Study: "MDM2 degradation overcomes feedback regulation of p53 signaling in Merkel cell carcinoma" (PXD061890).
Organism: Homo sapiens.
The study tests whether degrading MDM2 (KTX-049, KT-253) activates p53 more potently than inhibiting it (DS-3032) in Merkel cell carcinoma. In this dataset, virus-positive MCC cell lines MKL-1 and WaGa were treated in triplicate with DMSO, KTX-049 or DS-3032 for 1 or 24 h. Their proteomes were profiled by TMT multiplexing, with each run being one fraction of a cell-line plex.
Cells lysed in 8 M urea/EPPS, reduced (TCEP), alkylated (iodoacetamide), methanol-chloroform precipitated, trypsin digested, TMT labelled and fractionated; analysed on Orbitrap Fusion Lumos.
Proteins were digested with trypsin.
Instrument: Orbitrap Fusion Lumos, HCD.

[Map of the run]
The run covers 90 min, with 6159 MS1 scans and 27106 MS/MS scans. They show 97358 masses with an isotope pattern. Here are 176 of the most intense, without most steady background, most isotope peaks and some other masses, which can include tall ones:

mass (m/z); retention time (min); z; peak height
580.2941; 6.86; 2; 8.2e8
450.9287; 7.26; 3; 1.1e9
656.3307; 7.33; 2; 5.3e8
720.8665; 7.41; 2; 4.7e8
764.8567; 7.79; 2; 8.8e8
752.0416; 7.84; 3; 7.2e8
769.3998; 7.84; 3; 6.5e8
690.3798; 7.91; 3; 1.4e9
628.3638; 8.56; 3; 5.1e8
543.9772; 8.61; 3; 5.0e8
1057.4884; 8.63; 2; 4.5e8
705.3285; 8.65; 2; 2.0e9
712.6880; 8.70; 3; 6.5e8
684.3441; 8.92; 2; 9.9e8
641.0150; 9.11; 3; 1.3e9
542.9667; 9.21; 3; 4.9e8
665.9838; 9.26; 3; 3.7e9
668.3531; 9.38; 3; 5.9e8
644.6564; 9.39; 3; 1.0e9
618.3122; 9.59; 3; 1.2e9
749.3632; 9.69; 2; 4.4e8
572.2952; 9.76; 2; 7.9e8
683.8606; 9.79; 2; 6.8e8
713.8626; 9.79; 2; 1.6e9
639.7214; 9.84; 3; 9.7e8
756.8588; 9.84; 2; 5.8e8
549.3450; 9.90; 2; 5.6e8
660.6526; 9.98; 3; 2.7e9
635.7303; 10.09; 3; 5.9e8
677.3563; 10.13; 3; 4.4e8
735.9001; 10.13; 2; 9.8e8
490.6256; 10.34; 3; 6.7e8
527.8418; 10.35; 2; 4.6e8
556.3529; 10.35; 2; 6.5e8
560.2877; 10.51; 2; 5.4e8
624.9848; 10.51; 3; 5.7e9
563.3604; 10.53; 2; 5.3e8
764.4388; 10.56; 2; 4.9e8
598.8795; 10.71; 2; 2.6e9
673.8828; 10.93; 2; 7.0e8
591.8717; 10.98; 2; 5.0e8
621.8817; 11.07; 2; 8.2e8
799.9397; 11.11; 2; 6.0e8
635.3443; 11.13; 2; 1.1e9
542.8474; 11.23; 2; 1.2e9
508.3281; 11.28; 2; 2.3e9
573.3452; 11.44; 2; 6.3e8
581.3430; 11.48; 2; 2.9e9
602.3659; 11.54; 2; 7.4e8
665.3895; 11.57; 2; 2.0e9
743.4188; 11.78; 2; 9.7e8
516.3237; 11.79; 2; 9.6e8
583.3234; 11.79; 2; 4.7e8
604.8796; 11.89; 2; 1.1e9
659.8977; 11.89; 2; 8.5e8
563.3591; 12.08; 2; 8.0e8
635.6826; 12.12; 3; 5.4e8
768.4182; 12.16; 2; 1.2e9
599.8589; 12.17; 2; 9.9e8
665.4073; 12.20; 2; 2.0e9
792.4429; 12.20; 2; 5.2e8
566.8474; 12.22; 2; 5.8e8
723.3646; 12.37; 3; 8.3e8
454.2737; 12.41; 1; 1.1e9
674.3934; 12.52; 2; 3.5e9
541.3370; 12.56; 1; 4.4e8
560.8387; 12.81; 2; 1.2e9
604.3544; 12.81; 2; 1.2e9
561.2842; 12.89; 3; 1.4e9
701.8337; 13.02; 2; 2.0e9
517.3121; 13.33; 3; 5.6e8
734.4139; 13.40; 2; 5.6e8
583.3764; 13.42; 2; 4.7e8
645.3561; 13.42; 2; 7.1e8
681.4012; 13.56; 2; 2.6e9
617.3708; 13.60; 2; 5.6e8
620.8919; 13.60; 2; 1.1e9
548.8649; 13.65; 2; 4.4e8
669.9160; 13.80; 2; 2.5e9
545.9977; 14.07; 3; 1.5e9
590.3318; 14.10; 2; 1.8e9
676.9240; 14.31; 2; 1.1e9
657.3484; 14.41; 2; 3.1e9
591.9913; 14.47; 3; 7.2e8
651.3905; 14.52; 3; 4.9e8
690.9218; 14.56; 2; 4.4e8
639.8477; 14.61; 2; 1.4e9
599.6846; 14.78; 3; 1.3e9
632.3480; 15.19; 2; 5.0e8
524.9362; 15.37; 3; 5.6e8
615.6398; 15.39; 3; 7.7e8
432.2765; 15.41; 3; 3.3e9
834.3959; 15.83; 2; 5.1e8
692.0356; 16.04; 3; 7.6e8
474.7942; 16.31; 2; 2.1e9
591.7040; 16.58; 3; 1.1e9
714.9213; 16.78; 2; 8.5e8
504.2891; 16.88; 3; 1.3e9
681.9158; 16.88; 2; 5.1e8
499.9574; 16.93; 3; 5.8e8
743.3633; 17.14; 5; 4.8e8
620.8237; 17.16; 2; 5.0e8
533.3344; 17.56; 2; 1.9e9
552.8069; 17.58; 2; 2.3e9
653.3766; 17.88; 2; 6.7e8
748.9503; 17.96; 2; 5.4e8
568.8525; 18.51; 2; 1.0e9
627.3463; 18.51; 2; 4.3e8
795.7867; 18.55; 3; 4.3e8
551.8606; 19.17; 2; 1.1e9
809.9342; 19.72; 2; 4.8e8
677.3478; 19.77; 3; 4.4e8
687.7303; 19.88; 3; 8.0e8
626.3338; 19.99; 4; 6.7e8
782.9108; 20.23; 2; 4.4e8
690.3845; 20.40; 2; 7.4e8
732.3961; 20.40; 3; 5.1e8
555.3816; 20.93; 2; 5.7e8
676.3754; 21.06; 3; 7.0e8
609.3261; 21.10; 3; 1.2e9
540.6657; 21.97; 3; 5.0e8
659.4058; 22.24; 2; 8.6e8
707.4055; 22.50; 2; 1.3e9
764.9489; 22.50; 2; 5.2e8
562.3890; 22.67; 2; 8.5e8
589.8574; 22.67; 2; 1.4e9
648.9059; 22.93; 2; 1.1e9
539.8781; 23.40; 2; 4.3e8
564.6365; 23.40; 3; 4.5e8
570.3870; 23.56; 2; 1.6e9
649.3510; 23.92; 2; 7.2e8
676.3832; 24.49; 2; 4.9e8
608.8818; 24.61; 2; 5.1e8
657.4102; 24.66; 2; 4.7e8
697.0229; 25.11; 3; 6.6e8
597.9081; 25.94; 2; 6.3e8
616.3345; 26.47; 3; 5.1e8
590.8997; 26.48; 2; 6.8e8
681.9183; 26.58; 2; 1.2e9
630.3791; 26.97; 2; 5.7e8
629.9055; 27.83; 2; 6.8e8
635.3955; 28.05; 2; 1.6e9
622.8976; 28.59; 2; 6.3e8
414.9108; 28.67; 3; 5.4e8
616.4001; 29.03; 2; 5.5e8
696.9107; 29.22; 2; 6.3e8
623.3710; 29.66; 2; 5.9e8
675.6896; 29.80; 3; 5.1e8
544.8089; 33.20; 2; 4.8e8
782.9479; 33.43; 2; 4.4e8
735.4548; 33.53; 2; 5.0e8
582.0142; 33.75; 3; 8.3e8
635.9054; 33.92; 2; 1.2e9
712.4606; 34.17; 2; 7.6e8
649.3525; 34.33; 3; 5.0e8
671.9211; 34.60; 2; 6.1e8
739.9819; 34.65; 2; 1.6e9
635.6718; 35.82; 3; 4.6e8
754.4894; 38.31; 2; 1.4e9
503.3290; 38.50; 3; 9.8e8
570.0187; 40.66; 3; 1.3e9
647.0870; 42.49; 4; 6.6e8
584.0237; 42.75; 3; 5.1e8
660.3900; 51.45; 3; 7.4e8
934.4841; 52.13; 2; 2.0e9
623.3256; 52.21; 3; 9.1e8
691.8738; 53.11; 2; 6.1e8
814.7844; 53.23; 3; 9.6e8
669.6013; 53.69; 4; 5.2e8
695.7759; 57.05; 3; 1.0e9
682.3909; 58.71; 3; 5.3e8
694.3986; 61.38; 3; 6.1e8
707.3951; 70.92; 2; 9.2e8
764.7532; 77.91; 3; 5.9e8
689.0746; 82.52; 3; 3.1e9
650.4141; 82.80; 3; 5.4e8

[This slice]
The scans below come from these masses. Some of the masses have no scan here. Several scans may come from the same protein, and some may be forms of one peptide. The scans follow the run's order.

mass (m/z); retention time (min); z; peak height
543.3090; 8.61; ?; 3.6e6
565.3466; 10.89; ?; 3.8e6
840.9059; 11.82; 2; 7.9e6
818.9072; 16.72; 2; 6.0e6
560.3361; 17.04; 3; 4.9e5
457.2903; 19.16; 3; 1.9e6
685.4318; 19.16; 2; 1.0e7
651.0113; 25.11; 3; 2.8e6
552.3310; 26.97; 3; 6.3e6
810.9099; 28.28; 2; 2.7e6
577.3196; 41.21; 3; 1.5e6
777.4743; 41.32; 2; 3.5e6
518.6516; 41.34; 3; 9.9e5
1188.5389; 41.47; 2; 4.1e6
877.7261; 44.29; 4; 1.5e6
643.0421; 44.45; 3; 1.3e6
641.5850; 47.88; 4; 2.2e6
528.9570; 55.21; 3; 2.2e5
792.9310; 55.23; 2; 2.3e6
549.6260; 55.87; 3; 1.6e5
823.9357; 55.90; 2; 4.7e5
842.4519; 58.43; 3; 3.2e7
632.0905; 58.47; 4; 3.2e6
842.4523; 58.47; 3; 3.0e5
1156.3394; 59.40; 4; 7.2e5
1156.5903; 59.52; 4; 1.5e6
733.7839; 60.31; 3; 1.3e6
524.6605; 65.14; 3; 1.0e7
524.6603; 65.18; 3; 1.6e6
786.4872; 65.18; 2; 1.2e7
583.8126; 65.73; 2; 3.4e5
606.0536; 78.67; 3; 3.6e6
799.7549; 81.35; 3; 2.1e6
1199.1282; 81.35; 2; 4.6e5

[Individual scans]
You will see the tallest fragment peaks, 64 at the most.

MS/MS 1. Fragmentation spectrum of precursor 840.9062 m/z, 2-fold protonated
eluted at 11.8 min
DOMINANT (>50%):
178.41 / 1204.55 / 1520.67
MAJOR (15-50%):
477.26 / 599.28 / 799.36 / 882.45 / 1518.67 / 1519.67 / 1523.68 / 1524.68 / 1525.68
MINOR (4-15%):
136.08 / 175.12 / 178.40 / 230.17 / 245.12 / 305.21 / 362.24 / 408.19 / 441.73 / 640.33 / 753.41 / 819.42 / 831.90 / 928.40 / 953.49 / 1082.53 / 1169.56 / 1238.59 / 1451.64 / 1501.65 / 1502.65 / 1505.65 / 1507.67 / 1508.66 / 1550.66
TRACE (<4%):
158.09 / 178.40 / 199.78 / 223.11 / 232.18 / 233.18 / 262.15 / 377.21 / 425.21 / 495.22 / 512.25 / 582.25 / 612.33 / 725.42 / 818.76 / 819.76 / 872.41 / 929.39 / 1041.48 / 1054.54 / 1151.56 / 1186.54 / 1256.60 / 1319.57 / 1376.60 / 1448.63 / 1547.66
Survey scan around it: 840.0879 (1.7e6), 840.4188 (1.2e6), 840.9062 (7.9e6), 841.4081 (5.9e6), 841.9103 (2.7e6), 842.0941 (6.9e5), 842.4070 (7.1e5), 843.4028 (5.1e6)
Best candidate: [TMTpro]-GDYIEAESSYSR [almost certain, 99%]
Identified fragments:
y1	175.12
y2	262.15
y3	425.21
y4	512.25
y5	599.28
y7	799.36
y8	928.40
y9	1041.48
y10	1204.55
y11	1319.57
b1	362.24
b2	477.26
b3	640.33
b4	753.41
b5	882.45
b6	953.49
b7	1082.53
b8	1169.56
b9	1256.60
y1-NH3	158.09
y2-NH3	245.12
y3-NH3	408.19
y4-NH3	495.22
y5-NH3	582.25
y10-H2O	1186.54
b8-H2O	1151.56
b9-H2O	1238.59
a3	612.33
a4	725.42
a7	1054.54
prec-H2O 2+	831.90
imm. Y	136.08
cleaved tag	305.21

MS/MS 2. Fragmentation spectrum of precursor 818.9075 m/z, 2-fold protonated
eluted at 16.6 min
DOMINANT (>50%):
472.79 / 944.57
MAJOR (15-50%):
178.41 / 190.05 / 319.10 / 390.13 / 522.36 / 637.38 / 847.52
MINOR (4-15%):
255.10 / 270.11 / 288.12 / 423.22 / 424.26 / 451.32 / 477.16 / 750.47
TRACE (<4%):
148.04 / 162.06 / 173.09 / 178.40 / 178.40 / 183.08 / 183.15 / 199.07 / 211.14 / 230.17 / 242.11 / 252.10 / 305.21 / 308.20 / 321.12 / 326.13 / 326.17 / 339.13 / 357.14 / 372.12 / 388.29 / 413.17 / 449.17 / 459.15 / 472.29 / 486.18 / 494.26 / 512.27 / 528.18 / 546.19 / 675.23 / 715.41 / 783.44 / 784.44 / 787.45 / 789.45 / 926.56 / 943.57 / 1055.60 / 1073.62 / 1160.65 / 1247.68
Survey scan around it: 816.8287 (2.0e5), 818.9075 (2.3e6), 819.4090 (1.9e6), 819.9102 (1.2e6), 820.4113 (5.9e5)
Best candidate: [Acetyl]-M[Oxidation]EASSEPPLDAK[TMTpro] [almost certain, 99%]
Identified fragments:
y1	451.32
y2	522.36
y3	637.38
y4	750.47
y5	847.52
y6	944.57
y6 2+	472.79
y7	1073.62
y8	1160.65
y9	1247.68
b1	190.05
b2	319.10
b3	390.13
b4	477.16
y6-H2O	926.56
y7-H2O	1055.60
b2-CH4SO	255.10
b3-CH4SO	326.13
b3-H2O	372.12
b4-CH4SO	413.17
b4-H2O	459.15
b5-H2O	546.19
b6-H2O	675.23
a1	162.06
a4	449.17
internal PL-CO	183.15
internal PL	211.14
internal EAS-H2O	270.11
internal EAS	288.12
internal PPL	308.20
internal PLD	326.17
internal PPLD	423.22
internal PPLDA	494.26
cleaved tag	305.21

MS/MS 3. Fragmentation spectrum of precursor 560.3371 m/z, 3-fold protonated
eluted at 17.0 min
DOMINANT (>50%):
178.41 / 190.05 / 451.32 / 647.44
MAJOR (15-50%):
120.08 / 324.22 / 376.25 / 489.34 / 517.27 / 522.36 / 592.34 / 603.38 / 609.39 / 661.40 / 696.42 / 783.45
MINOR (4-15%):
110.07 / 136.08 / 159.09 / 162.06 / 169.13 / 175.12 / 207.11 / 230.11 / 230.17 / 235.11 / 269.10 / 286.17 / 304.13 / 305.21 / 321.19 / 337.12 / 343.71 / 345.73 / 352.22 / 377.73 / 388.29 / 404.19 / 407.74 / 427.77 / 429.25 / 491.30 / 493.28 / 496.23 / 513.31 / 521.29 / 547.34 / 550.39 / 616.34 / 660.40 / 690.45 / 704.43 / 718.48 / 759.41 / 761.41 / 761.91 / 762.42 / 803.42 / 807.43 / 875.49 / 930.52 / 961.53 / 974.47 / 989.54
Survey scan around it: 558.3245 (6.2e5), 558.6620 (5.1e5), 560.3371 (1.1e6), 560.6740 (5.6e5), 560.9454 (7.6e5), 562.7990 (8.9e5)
Best candidate: [TMTpro]-AINTQEAPVK[TMTpro] [almost certain, 99%]
Identified fragments:
y1	451.32
y2	550.39
y3	647.44
y3 2+	324.22
y4	718.48
b1	376.25
b2	489.34
b3	603.38
b4	704.43
b6	961.53
cleaved tag	305.21

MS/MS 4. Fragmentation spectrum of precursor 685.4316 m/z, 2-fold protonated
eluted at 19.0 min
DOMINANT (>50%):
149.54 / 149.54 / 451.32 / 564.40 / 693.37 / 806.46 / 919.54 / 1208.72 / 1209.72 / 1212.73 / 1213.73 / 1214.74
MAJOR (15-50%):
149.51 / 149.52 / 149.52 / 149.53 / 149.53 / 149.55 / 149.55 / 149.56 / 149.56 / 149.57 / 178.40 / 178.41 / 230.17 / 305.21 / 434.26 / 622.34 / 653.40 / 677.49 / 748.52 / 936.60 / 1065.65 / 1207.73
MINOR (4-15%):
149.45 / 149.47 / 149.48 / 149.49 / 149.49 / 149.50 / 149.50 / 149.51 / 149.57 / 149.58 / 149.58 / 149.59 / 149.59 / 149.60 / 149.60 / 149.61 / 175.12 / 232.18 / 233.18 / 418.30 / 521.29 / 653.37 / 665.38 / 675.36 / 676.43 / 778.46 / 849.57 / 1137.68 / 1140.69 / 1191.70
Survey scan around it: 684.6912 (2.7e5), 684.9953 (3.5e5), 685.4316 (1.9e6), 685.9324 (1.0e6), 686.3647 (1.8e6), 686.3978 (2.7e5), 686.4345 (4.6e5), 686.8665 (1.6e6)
Best candidate: [TMTpro]-ESTAIIK[TMTpro] [almost certain, 99%]
Identified fragments:
y1	451.32
y2	564.40
y3	677.49
y4	748.52
y5	849.57
y6	936.60
b1	434.26
b2	521.29
b3	622.34
b4	693.37
b5	806.46
b6	919.54
b4-H2O	675.36
a4	665.38
a5	778.46
prec-H2O 2+	676.43
cleaved tag	305.21

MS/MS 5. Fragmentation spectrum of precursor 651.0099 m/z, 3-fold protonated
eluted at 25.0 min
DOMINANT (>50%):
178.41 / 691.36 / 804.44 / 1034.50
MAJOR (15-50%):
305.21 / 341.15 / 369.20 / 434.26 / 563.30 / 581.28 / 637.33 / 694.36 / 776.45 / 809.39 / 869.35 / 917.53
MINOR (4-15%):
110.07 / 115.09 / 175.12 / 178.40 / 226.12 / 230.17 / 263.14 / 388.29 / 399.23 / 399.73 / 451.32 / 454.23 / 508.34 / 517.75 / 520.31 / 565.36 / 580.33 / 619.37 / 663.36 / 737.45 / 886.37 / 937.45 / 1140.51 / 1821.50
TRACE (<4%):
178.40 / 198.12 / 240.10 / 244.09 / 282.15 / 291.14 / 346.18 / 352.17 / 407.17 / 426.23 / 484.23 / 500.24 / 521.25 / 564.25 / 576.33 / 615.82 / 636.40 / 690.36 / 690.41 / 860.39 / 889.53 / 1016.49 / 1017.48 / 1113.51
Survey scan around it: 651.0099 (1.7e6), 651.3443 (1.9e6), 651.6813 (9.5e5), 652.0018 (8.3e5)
Best candidate: [TMTpro]-EEQLIPQDIPDGHR [almost certain, 99%]
Identified fragments:
y1	175.12
y3	369.20
y4	484.23
y5	581.28
y5 2+	291.14
y6	694.36
y7	809.39
y8	937.45
y9	1034.50
y9 2+	517.75
b1	434.26
b2	563.30
b3	691.36
b4	804.44
b5	917.53
y3-NH3	352.17
y5-NH3	564.25
y9-H2O	1016.49
y9-NH3	1017.48
a3	663.36
a4	776.45
a5	889.53
internal PQ-CO	198.12
internal PQ	226.12
internal QD	244.09
internal PQD	341.15
internal PDGH	407.17
internal IPQD	454.23
imm. H	110.07
cleaved tag	305.21

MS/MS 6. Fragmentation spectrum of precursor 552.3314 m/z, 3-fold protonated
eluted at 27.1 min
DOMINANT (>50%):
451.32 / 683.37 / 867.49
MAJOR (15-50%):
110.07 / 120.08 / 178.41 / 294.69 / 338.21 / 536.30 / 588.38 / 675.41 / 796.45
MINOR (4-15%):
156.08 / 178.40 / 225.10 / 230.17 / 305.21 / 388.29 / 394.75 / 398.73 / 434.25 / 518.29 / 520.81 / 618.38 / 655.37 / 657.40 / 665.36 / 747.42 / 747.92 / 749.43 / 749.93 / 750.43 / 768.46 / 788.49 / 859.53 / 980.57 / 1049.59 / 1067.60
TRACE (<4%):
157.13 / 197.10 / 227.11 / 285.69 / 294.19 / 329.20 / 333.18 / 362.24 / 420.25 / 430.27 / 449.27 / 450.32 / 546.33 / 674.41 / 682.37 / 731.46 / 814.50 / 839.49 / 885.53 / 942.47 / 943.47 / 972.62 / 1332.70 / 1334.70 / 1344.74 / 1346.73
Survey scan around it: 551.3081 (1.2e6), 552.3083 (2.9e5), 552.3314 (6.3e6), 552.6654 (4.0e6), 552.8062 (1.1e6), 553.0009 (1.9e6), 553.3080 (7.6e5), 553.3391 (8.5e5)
Best candidate: [TMTpro]-GSSFIALSHK[TMTpro] [almost certain, 99%]
Identified fragments:
y1	451.32
y2	588.38
y2 2+	294.69
y3	675.41
y3 2+	338.21
y4	788.49
y4 2+	394.75
y5	859.53
y5 2+	430.27
y6	972.62
b1	362.24
b2	449.27
b3	536.30
b4	683.37
b5	796.45
b6	867.49
b7	980.57
b8	1067.60
y3-H2O	657.40
y3-H2O 2+	329.20
b3-H2O	518.29
b4-H2O	665.36
b8-H2O	1049.59
a4	655.37
a5	768.46
a6	839.49
prec-H2O 3+	546.33
internal SH-CO	197.10
internal SH	225.10
imm. H	110.07
imm. F	120.08
cleaved tag	305.21

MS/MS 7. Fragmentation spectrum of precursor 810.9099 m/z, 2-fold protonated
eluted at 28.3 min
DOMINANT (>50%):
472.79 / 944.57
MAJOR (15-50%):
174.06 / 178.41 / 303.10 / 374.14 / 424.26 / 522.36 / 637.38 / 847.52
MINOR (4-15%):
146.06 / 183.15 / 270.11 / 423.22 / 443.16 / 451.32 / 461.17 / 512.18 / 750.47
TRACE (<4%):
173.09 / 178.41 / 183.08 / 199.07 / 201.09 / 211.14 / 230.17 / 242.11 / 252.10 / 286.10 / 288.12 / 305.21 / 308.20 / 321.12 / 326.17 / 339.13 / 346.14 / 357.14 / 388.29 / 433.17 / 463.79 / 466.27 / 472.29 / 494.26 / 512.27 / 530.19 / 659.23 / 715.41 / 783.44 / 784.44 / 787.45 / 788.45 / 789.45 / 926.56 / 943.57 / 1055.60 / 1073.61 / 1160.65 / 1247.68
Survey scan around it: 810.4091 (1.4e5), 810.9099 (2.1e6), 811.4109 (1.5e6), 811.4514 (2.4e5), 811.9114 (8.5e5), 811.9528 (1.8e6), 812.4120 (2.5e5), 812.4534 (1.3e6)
Against scan 2, the neutral mass is about 16.00 Da lighter. The peaks in common include scan 2's y3, y4, y5, y6, y6 2+, y7, y8 and y9. Shifted by that mass: scan 2's b1 to 174.06, b2 to 303.10, b3 to 374.14, b4 to 461.17.
Best candidate: [Acetyl]-MEASSEPPLDAK[TMTpro] [almost certain, 99%]
Identified fragments:
y1	451.32
y2	522.36
y3	637.38
y4	750.47
y5	847.52
y6	944.57
y6 2+	472.79
y7	1073.61
y8	1160.65
y9	1247.68
b1	174.06
b2	303.10
b3	374.14
b4	461.17
y6-H2O	926.56
y6-H2O 2+	463.79
y7-H2O	1055.60
b4-H2O	443.16
b5-H2O	530.19
b6-H2O	659.23
a1	146.06
a3	346.14
a4	433.17
internal EA-CO	173.09
internal EA-H2O	183.08
internal PL-CO	183.15
internal EA	201.09
internal PL	211.14
internal EAS-H2O	270.11
internal EAS	288.12
internal PPL	308.20
internal PLD	326.17
internal PPLD	423.22
internal PPLDA	494.26
cleaved tag	305.21

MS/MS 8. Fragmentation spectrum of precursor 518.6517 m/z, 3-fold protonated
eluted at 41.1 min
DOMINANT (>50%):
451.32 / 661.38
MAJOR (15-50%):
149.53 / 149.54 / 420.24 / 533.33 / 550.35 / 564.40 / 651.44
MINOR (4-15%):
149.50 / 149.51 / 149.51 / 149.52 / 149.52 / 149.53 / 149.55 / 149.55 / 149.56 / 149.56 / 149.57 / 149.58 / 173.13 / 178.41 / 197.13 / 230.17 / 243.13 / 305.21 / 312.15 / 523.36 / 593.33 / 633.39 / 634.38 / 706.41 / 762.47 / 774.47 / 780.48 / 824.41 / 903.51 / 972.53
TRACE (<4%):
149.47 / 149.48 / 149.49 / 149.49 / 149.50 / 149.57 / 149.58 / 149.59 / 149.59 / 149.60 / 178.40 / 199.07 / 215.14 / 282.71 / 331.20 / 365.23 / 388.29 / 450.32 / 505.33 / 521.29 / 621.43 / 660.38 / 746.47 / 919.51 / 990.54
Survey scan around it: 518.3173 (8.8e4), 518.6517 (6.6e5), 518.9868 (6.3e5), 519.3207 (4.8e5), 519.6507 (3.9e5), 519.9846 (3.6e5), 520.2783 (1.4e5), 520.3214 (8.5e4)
Best candidate: [TMTpro]-DLQIESLK[TMTpro] [almost certain, 99%]
Identified fragments:
y1	451.32
y2	564.40
y2 2+	282.71
y3	651.44
y4	780.48
b1	420.24
b2	533.33
b3	661.38
b4	774.47
b5	903.51
b6	990.54
y4-H2O	762.47
b6-H2O	972.53
a2	505.33
a3	633.39
a4	746.47
internal IE-CO	215.14
internal IE	243.13
cleaved tag	305.21

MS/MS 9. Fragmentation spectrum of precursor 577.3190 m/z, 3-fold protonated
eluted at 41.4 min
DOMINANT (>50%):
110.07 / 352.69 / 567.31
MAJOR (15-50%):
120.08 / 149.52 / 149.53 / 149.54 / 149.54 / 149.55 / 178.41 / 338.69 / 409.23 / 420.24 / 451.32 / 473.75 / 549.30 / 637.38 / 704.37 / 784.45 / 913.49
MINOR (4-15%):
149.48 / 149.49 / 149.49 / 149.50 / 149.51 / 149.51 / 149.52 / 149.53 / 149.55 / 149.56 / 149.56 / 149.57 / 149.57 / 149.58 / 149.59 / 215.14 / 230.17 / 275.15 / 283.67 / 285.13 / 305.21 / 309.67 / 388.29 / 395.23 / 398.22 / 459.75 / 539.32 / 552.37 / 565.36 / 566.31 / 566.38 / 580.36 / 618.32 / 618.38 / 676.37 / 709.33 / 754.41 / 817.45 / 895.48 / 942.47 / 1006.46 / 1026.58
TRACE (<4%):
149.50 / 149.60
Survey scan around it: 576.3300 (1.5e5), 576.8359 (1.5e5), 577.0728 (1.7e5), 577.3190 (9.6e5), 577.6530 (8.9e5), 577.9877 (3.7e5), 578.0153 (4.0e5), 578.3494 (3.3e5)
Best candidate: [TMTpro]-DFHLEFGEK[TMTpro] [almost certain, 99%]
Identified fragments:
y1	451.32
y2	580.36
y3	637.38
y4	784.45
y5	913.49
y6	1026.58
b1	420.24
b2	567.31
b3	704.37
b3 2+	352.69
b4	817.45
b4 2+	409.23
b5 2+	473.75
y5-H2O	895.48
b2-H2O	549.30
a2	539.32
a3	676.37
internal FH	285.13
internal FHL	398.22
imm. H	110.07
imm. F	120.08
cleaved tag	305.21

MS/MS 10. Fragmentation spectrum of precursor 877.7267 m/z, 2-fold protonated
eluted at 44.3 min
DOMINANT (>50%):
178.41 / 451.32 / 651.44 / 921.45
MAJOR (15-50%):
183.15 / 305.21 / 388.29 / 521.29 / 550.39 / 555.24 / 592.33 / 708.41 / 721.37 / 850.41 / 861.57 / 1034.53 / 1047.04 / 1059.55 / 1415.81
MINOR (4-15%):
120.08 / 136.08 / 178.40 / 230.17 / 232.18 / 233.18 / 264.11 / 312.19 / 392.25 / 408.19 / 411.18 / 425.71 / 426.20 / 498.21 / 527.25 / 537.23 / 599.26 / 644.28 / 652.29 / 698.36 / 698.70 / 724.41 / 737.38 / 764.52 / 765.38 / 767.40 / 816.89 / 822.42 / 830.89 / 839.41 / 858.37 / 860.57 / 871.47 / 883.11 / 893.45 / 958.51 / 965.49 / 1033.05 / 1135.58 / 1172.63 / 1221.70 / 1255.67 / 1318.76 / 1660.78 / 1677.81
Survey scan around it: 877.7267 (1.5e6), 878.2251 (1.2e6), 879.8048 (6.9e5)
Best candidate: unidentified

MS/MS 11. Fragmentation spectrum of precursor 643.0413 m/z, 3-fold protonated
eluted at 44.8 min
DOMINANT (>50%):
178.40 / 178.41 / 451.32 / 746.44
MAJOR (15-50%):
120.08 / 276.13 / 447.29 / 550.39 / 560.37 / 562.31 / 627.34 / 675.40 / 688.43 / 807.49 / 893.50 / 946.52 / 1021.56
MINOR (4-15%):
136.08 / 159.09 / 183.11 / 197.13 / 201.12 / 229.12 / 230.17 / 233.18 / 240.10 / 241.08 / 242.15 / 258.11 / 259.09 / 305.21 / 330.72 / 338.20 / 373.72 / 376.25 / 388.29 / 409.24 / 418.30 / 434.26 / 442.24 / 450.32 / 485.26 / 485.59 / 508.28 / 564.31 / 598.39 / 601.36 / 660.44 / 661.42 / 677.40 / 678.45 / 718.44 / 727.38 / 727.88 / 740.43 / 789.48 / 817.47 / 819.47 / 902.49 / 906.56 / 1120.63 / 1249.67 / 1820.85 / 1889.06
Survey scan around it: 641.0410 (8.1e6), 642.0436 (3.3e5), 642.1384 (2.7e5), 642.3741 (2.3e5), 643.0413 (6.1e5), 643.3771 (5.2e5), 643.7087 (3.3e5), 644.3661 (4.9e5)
Best candidate: [TMTpro]-EQLAFQVEQVK[TMTpro] [almost certain, 99%]
Identified fragments:
y1	451.32
y2	550.39
y3	678.45
y4	807.49
y5	906.56
b1	434.26
b2	562.31
b3	675.40
b4	746.44
b5	893.50
b6	1021.56
b7	1120.63
b8	1249.67
y3-H2O	660.44
y3-NH3	661.42
y4-H2O	789.48
a4	718.44
internal VE-CO	201.12
internal VE	229.12
internal EQ-H2O	240.10
internal QL	242.15
internal EQ	258.11
internal FQ	276.13
imm. F	120.08
cleaved tag	305.21

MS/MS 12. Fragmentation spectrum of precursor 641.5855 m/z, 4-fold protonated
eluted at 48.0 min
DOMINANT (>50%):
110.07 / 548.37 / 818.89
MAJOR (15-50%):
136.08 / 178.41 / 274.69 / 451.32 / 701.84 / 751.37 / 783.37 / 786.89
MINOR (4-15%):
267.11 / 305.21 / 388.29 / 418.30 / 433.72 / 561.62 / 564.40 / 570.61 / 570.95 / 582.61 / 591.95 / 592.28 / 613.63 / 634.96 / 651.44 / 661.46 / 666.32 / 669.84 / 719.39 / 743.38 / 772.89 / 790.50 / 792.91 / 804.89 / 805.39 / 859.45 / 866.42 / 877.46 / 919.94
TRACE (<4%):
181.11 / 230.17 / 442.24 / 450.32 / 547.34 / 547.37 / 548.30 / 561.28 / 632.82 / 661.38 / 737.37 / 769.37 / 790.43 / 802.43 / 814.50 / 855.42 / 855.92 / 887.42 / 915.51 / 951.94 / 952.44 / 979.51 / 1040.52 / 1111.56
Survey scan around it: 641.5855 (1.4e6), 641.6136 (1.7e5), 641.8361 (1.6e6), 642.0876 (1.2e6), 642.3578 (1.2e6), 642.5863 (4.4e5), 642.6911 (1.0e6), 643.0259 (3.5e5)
Best candidate: unknown

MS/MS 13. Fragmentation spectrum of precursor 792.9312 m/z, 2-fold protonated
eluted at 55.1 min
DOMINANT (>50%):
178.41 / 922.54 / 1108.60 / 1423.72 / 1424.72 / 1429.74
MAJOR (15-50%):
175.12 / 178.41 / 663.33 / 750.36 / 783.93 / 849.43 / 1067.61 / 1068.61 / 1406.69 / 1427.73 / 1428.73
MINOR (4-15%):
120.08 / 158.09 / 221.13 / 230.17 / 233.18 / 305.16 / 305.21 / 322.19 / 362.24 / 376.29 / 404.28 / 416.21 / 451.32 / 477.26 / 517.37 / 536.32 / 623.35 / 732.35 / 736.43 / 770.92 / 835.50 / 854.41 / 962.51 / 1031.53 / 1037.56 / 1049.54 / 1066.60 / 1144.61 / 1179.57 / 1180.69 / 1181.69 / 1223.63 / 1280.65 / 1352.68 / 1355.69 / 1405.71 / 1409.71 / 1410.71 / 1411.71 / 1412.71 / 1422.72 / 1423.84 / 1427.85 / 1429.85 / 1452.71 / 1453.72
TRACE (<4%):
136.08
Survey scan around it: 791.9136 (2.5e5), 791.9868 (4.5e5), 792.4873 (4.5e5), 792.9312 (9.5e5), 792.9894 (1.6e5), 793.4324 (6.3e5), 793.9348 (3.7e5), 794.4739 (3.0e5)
Best candidate: [TMTpro]-GDADSVLSLTFR [almost certain, 99%]
Identified fragments:
y1	175.12
y2	322.19
y4	536.32
y5	623.35
y6	736.43
y7	835.50
y8	922.54
y9	1037.56
y10	1108.60
y11	1223.63
b1	362.24
b2	477.26
b4	663.33
b5	750.36
b6	849.43
b7	962.51
b8	1049.54
y1-NH3	158.09
y2-NH3	305.16
b5-H2O	732.35
b8-H2O	1031.53
b9-H2O	1144.61
prec-H2O 2+	783.93
imm. F	120.08
cleaved tag	305.21

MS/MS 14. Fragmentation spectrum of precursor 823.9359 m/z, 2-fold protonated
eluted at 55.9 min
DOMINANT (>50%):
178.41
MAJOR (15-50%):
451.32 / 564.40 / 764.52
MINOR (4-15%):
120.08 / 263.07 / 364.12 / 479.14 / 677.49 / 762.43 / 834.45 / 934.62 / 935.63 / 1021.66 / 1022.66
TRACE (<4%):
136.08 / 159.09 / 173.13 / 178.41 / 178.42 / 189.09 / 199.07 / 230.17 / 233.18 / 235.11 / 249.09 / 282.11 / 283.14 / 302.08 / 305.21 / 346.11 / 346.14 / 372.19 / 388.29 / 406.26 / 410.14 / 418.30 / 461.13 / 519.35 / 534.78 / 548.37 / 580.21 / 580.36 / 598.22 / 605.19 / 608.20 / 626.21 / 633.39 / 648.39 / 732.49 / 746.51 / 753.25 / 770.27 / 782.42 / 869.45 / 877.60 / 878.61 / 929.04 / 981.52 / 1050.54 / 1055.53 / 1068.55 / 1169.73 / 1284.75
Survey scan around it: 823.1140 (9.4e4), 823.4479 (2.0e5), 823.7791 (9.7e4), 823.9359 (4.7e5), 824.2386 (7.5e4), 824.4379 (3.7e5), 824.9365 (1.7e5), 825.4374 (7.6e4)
Best candidate: DTM[Oxidation]DFSGLSLIK[TMTpro] [almost certain, 99%]
Identified fragments:
y1	451.32
y2	564.40
y3	677.49
y4	764.52
y5	877.60
y6	934.62
y7	1021.66
b3	364.12
b4	479.14
b5	626.21
b7	770.27
y4-H2O	746.51
b2-H2O	199.07
b3-H2O	346.11
b4-H2O	461.13
b5-H2O	608.20
a2	189.09
a5	598.22
internal M[Oxidation]DF	410.14
imm. F	120.08
cleaved tag	305.21
y5 13C	878.61
y7 13C	1022.66

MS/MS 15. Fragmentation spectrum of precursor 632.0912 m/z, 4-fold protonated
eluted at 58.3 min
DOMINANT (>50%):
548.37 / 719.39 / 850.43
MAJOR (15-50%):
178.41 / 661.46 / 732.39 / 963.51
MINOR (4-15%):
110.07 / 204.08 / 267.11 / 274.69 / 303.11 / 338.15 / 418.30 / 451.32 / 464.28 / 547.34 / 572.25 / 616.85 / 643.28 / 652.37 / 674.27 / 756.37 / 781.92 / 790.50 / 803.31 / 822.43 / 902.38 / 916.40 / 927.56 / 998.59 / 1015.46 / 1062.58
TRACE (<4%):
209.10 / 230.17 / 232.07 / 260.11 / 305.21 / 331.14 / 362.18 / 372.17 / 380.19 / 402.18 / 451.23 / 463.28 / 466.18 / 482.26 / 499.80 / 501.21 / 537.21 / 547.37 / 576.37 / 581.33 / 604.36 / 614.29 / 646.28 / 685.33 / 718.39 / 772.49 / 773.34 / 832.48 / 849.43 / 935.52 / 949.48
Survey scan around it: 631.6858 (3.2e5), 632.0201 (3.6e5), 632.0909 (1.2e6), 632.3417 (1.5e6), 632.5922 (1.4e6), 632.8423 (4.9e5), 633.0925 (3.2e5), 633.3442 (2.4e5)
Best candidate: [TMTpro]-IEGDMIVC[Carbamidomethyl]AAYAHELPK[TMTpro] [almost certain, 99%]
Identified fragments:
y1	451.32
y2	548.37
y2 2+	274.69
y3	661.46
y4	790.50
y5	927.56
y5 2+	464.28
y6	998.59
y6 2+	499.80
y7 2+	581.33
y8 2+	616.85
y9 2+	652.37
y10 2+	732.39
y11 2+	781.92
b1	418.30
b2	547.34
b3	604.36
b4	719.39
b5	850.43
b6	963.51
b7	1062.58
y4-H2O	772.49
a3	576.37
a5	822.43
a6	935.52
internal C[Carbamidomethyl]A-CO	204.08
internal AH	209.10
internal C[Carbamidomethyl]A	232.07
internal VC[Carbamidomethyl]	260.11
internal HE	267.11
internal C[Carbamidomethyl]AA	303.11
internal VC[Carbamidomethyl]A	331.14
internal AHE	338.15
internal HEL-H2O	362.18
internal YAH	372.17
internal HEL	380.19
internal VC[Carbamidomethyl]AA	402.18
internal AHEL	451.23
internal C[Carbamidomethyl]AAY	466.18
internal YAHE	501.21
imm. H	110.07
cleaved tag	305.21

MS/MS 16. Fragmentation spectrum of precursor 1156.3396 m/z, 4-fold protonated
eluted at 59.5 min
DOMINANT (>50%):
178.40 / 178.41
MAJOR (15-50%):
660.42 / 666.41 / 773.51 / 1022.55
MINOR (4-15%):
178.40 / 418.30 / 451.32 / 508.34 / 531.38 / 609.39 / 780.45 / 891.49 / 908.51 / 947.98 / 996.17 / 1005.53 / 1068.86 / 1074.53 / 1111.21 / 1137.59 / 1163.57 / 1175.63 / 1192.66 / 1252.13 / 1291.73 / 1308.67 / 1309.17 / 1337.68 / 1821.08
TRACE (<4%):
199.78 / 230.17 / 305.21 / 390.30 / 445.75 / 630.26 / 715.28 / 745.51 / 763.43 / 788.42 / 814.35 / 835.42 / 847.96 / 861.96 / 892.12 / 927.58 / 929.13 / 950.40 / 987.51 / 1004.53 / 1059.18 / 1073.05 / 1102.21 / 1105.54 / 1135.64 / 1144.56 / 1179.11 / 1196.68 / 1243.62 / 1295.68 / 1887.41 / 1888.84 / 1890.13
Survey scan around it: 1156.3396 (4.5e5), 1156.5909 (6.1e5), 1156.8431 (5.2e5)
Best candidate: [TMTpro]-ILEIPGPGDNQHFGDLHQTELGPSGAGC[Carbamidomethyl]QVGINQNGTGK[TMTpro] picked at isotope +1 [almost certain, 98%]
Identified fragments:
y1	451.32
y2	508.34
y3	609.39
y4	666.41
y5	780.45
y6	908.51
y7	1022.55
y8	1135.64
y9	1192.66
y10	1291.73
b1	418.30
b2	531.38
b3	660.42
b4	773.51
b6	927.58
b9	1196.68
b12 2+	788.42
b13 2+	861.96
b15 2+	947.98
b16 2+	1004.53
b17 2+	1073.05
b20 2+	1252.13
b21 2+	1308.67
y5-NH3	763.43
y6-NH3	891.49
y6-H2O 2+	445.75
y7-NH3	1005.53
y9-NH3	1175.63
b20-NH3 2+	1243.62
a1	390.30
a4	745.51
cleaved tag	305.21
b21 2+ 13C	1309.17

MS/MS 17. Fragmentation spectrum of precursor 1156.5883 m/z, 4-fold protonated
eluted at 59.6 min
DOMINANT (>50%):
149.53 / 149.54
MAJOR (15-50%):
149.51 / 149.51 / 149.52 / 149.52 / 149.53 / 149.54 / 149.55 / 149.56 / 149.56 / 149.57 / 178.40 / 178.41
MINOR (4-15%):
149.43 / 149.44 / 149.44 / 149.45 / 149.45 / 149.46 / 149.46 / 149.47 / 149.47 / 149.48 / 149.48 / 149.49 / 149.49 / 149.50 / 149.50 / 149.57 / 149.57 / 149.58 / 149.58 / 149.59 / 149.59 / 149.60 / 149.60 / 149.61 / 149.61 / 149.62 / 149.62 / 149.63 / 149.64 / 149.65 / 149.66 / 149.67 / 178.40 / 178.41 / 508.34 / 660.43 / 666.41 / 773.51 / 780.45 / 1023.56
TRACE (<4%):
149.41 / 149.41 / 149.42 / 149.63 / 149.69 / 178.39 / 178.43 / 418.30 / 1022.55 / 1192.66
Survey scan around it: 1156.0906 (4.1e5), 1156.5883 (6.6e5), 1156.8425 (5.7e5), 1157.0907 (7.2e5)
Best candidate: [TMTpro]-ILEIPGPGDN[Deamidated]QHFGDLHQTELGPSGAGC[Carbamidomethyl]QVGINQNGTGK[TMTpro] picked at isotope +1 [less likely, 30%]; alternatively [TMTpro]-ILEIPGPGDNQHFGDLHQTELGPSGAGC[Carbamidomethyl]QVGINQNGTGK[TMTpro] picked at isotope +2 [less likely, 10%]; alternatively [TMTpro]-ILEIPGPGDNQ[Deamidated]HFGDLHQTELGPSGAGC[Carbamidomethyl]QVGINQNGTGK[TMTpro] picked at isotope +1 [less likely, 5%]; alternatively [TMTpro]-ILEIPGPGDNQHFGDLHQ[Deamidated]TELGPSGAGC[Carbamidomethyl]QVGINQNGTGK[TMTpro] picked at isotope +1 [less likely, 5%]
Identified fragments for the first candidate:
y2	508.34
y4	666.41
y5	780.45
y7	1022.55
y9	1192.66
b1	418.30
b3	660.43
b4	773.51
y7 13C	1023.56

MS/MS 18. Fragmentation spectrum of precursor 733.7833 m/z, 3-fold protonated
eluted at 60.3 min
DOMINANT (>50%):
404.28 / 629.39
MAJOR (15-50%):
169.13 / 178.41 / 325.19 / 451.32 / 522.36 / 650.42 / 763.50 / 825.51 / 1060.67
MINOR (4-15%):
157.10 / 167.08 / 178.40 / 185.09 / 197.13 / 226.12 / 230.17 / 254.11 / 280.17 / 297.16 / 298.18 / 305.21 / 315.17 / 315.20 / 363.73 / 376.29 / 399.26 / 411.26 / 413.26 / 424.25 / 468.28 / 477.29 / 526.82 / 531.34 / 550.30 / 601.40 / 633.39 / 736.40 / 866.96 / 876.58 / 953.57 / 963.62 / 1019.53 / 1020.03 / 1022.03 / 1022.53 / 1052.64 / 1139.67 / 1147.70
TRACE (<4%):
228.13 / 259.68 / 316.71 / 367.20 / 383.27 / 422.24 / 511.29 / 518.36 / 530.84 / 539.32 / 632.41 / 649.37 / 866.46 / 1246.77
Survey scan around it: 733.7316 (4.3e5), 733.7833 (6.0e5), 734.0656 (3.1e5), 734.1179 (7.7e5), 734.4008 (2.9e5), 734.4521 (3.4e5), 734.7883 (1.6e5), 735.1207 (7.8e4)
Best candidate: [TMTpro]-VPQPVQVSPSLLQAK[TMTpro] [almost certain, 99%]
Identified fragments:
y1	451.32
y2	522.36
y3	650.42
y4	763.50
y5	876.58
y6	963.62
y7	1060.67
y7 2+	530.84
y8	1147.70
y9	1246.77
b1	404.28
b3	629.39
b5	825.51
b6	953.57
b7	1052.64
b8	1139.67
y3-H2O	632.41
y3-NH3	633.39
a1	376.29
a3	601.40
internal SP-CO	157.10
internal SP-H2O	167.08
internal PV-CO	169.13
internal SP	185.09
internal PV	197.13
internal PQ	226.12
internal VQ	228.13
internal PSL-H2O	280.17
internal QVS-H2O	297.16
internal PSL	298.18
internal QVS	315.17
internal QPV	325.19
internal PSLL	411.26
internal PQPV	422.24
internal PVQV	424.25
internal PVQVS	511.29
internal PSLLQ	539.32
internal PQPVQ	550.30
internal PQPVQV	649.37
cleaved tag	305.21
y7 2+ 13C	531.34

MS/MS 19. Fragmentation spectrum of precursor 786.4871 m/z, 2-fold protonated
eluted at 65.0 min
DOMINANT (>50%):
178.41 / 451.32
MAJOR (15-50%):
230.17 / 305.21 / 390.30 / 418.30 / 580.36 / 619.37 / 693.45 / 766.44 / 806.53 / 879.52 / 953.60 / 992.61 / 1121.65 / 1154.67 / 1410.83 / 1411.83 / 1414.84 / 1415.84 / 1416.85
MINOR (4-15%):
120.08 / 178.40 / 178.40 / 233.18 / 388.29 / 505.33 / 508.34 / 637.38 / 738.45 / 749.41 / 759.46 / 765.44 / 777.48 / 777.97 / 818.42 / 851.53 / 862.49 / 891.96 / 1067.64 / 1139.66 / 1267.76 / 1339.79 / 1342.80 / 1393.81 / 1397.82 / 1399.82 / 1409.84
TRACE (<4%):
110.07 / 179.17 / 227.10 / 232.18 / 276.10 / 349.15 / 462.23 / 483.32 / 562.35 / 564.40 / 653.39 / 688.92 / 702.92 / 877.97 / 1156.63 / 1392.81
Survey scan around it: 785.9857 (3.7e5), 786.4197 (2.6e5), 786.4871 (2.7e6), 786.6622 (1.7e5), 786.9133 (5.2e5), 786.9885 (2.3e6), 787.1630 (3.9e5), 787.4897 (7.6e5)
Best candidate: [TMTpro]-ISNFLLEK[TMTpro] [almost certain, 99%]
Identified fragments:
y1	451.32
y2	580.36
y3	693.45
y4	806.53
y5	953.60
y6	1067.64
y7	1154.67
b1	418.30
b2	505.33
b3	619.37
b4	766.44
b5	879.52
b6	992.61
b7	1121.65
y2-H2O	562.35
b4-NH3	749.41
b5-NH3	862.49
a1	390.30
a4	738.45
a5	851.53
prec-H2O 2+	777.48
prec-NH3 2+	777.97
internal SNF	349.15
internal SNFL	462.23
imm. F	120.08
cleaved tag	305.21

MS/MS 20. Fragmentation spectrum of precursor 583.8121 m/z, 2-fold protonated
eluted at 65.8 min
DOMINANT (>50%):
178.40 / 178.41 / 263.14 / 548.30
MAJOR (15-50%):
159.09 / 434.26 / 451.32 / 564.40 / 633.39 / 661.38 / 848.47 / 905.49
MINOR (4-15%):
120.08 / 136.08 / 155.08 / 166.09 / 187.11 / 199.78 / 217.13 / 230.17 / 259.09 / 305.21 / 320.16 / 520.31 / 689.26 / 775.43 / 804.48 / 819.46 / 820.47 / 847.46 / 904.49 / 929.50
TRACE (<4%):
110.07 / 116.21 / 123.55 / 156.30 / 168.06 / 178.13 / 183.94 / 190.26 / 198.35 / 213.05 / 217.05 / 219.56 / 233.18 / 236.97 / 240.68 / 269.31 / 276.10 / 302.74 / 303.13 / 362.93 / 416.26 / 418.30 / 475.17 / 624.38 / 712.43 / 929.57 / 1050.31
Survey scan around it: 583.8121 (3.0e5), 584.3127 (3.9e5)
Best candidate: [TMTpro]-ENIWGPF [almost certain, 98%]
Identified fragments:
y1	166.09
y2	263.14
y3	320.16
b1	434.26
b2	548.30
b3	661.38
b4	847.46
b5	904.49
a2	520.31
a3	633.39
a4	819.46
internal GP	155.08
imm. F	120.08
imm. W	159.09
cleaved tag	305.21

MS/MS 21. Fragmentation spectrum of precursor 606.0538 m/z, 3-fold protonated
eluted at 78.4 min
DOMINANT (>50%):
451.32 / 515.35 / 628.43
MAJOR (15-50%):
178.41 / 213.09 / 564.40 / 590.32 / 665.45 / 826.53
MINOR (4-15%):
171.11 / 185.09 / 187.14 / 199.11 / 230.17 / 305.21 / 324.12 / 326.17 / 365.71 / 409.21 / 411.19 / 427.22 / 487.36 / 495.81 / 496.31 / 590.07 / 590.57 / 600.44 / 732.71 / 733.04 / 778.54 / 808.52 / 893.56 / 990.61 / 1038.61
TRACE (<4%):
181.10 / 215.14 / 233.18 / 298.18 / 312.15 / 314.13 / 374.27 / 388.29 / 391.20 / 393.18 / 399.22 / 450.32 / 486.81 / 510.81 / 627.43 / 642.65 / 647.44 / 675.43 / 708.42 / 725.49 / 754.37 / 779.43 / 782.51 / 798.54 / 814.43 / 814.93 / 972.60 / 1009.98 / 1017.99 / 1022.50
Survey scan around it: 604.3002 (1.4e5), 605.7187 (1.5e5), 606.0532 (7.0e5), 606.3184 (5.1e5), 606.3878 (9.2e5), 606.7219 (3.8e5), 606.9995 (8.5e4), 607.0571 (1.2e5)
Best candidate: [TMTpro]-PLLPTPDLTLK[TMTpro] [almost certain, 99%]
Identified fragments:
y1	451.32
y2	564.40
y3	665.45
y4	778.54
y5	893.56
y6	990.61
y6 2+	495.81
b2	515.35
b3	628.43
b4	725.49
b5	826.53
b7	1038.61
y3-H2O	647.44
y6-H2O	972.60
y6-H2O 2+	486.81
b5-H2O	808.52
a1	374.27
a2	487.36
a3	600.44
a5	798.54
internal PT-CO	171.11
internal PT-H2O	181.10
internal PD-CO	185.09
internal LT-CO	187.14
internal PT	199.11
internal PD	213.09
internal LT	215.14
internal TPD	314.13
internal PDL	326.17
internal PTPD	411.19
internal TPDL	427.22
cleaved tag	305.21
y6 2+ 13C	496.31

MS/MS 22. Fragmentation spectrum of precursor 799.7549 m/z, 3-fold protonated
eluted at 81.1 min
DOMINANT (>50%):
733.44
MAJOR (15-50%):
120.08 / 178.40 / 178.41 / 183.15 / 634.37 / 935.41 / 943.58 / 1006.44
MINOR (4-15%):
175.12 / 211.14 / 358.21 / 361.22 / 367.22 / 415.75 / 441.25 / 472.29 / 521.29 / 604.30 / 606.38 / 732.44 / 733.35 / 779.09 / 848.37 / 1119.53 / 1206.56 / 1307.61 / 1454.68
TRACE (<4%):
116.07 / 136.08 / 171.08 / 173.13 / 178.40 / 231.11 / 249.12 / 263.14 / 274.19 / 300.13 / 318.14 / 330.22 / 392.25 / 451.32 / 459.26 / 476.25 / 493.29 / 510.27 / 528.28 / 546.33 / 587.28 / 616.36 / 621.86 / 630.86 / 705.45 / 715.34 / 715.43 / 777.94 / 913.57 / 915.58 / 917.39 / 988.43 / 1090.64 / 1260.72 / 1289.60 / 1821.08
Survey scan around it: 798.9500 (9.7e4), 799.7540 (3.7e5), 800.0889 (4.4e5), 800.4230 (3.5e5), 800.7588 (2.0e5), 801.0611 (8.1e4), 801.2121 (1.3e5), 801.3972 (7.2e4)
Best candidate: [TMTpro]-SEIVPLFTSLASDEQDSVR [almost certain, 99%]
Identified fragments:
y1	175.12
y2	274.19
y3	361.22
y4	476.25
y5	604.30
y6	733.35
y7	848.37
y8	935.41
y9	1006.44
y10	1119.53
y11	1206.56
y12	1307.61
y13	1454.68
b1	392.25
b2	521.29
b3	634.37
b4	733.44
b6	943.58
b7	1090.64
y5-NH3	587.28
y6-H2O	715.34
y8-H2O	917.39
y9-H2O	988.43
y12-H2O	1289.60
b3-H2O	616.36
b4-H2O	715.43
b9-H2O	1260.72
a2	493.29
a3	606.38
a4	705.45
a6	915.58
internal PL-CO	183.15
internal PL	211.14
internal FT-H2O	231.11
internal FT	249.12
internal PLF	358.21
internal PLFT	459.26
imm. F	120.08

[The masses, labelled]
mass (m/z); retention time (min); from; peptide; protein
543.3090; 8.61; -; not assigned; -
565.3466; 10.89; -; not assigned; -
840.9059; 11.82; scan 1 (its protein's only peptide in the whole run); [TMTpro]-GDYIEAESSYSR; TTC1 (rests on one peptide)
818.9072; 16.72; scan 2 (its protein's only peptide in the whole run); [Acetyl]-M[Oxidation]EASSEPPLDAK[TMTpro]; COMMD6 (rests on one peptide)
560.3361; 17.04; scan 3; [TMTpro]-AINTQEAPVK[TMTpro]; HIP1R
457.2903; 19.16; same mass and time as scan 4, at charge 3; [TMTpro]-ESTAIIK[TMTpro]; RRAGD
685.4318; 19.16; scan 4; [TMTpro]-ESTAIIK[TMTpro]; RRAGD
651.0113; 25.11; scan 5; [TMTpro]-EEQLIPQDIPDGHR; FAM117B
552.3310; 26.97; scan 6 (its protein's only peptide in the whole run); [TMTpro]-GSSFIALSHK[TMTpro]; HAUS5 (rests on one peptide)
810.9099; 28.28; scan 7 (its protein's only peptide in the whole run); [Acetyl]-MEASSEPPLDAK[TMTpro]; COMMD6 (rests on one peptide)
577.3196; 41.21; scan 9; [TMTpro]-DFHLEFGEK[TMTpro]; ANKRD12
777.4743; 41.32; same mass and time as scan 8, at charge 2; [TMTpro]-DLQIESLK[TMTpro]; HIP1R
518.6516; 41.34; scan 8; [TMTpro]-DLQIESLK[TMTpro]; HIP1R
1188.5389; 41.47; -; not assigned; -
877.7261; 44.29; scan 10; not assigned; -
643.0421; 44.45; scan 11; [TMTpro]-EQLAFQVEQVK[TMTpro]; HIP1R
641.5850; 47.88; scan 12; not assigned; -
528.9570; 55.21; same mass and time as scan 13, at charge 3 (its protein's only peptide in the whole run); [TMTpro]-GDADSVLSLTFR; ST14 (rests on one peptide)
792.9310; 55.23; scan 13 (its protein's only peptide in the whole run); [TMTpro]-GDADSVLSLTFR; ST14 (rests on one peptide)
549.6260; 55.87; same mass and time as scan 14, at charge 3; DTM[Oxidation]DFSGLSLIK[TMTpro]; HIP1R
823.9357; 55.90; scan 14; DTM[Oxidation]DFSGLSLIK[TMTpro]; HIP1R
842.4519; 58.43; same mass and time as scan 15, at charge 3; [TMTpro]-IEGDMIVC[Carbamidomethyl]AAYAHELPK[TMTpro]; RPL5
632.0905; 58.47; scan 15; [TMTpro]-IEGDMIVC[Carbamidomethyl]AAYAHELPK[TMTpro]; RPL5
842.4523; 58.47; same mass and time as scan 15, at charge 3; [TMTpro]-IEGDMIVC[Carbamidomethyl]AAYAHELPK[TMTpro]; RPL5
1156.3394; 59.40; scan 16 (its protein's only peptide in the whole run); [TMTpro]-ILEIPGPGDNQHFGDLHQTELGPSGAGC[Carbamidomethyl]QVGINQNGTGK[TMTpro] picked at isotope +1; EDC3 (rests on one peptide)
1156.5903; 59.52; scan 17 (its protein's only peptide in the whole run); [TMTpro]-ILEIPGPGDN[Deamidated]QHFGDLHQTELGPSGAGC[Carbamidomethyl]QVGINQNGTGK[TMTpro] picked at isotope +1 (only a guess); EDC3, if the peptide is right (rests on one peptide)
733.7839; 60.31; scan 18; [TMTpro]-VPQPVQVSPSLLQAK[TMTpro]; ANKRD12
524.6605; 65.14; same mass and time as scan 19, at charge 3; [TMTpro]-ISNFLLEK[TMTpro]; MYO1E (or a close relative)
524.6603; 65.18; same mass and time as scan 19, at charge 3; [TMTpro]-ISNFLLEK[TMTpro]; MYO1E (or a close relative)
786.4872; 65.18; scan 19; [TMTpro]-ISNFLLEK[TMTpro]; MYO1E (or a close relative)
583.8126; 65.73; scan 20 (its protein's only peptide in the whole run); [TMTpro]-ENIWGPF; INO80 (rests on one peptide)
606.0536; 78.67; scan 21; [TMTpro]-PLLPTPDLTLK[TMTpro]; FAM117B
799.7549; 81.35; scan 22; [TMTpro]-SEIVPLFTSLASDEQDSVR; PPP2R1B
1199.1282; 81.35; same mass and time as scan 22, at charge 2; [TMTpro]-SEIVPLFTSLASDEQDSVR; PPP2R1B

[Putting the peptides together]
- Scans 3, 8, 11 and 14: 4 peptides of Huntingtin-interacting protein 1-related protein (HIP1R, O75146). These scans cover residues 38-47, 353-360, 490-500 and 964-975 of its 1068 residues.
- Scans 5 and 21: 2 peptides of Protein FAM117B (FAM117B, Q6P1L5). These scans cover residues 364-377 and 520-530 of its 589 residues.
- Scans 9 and 18: 2 peptides of Ankyrin repeat domain-containing protein 12 (ANKRD12, Q6UB98). These scans cover residues 611-619 and 1792-1806 of its 2062 residues.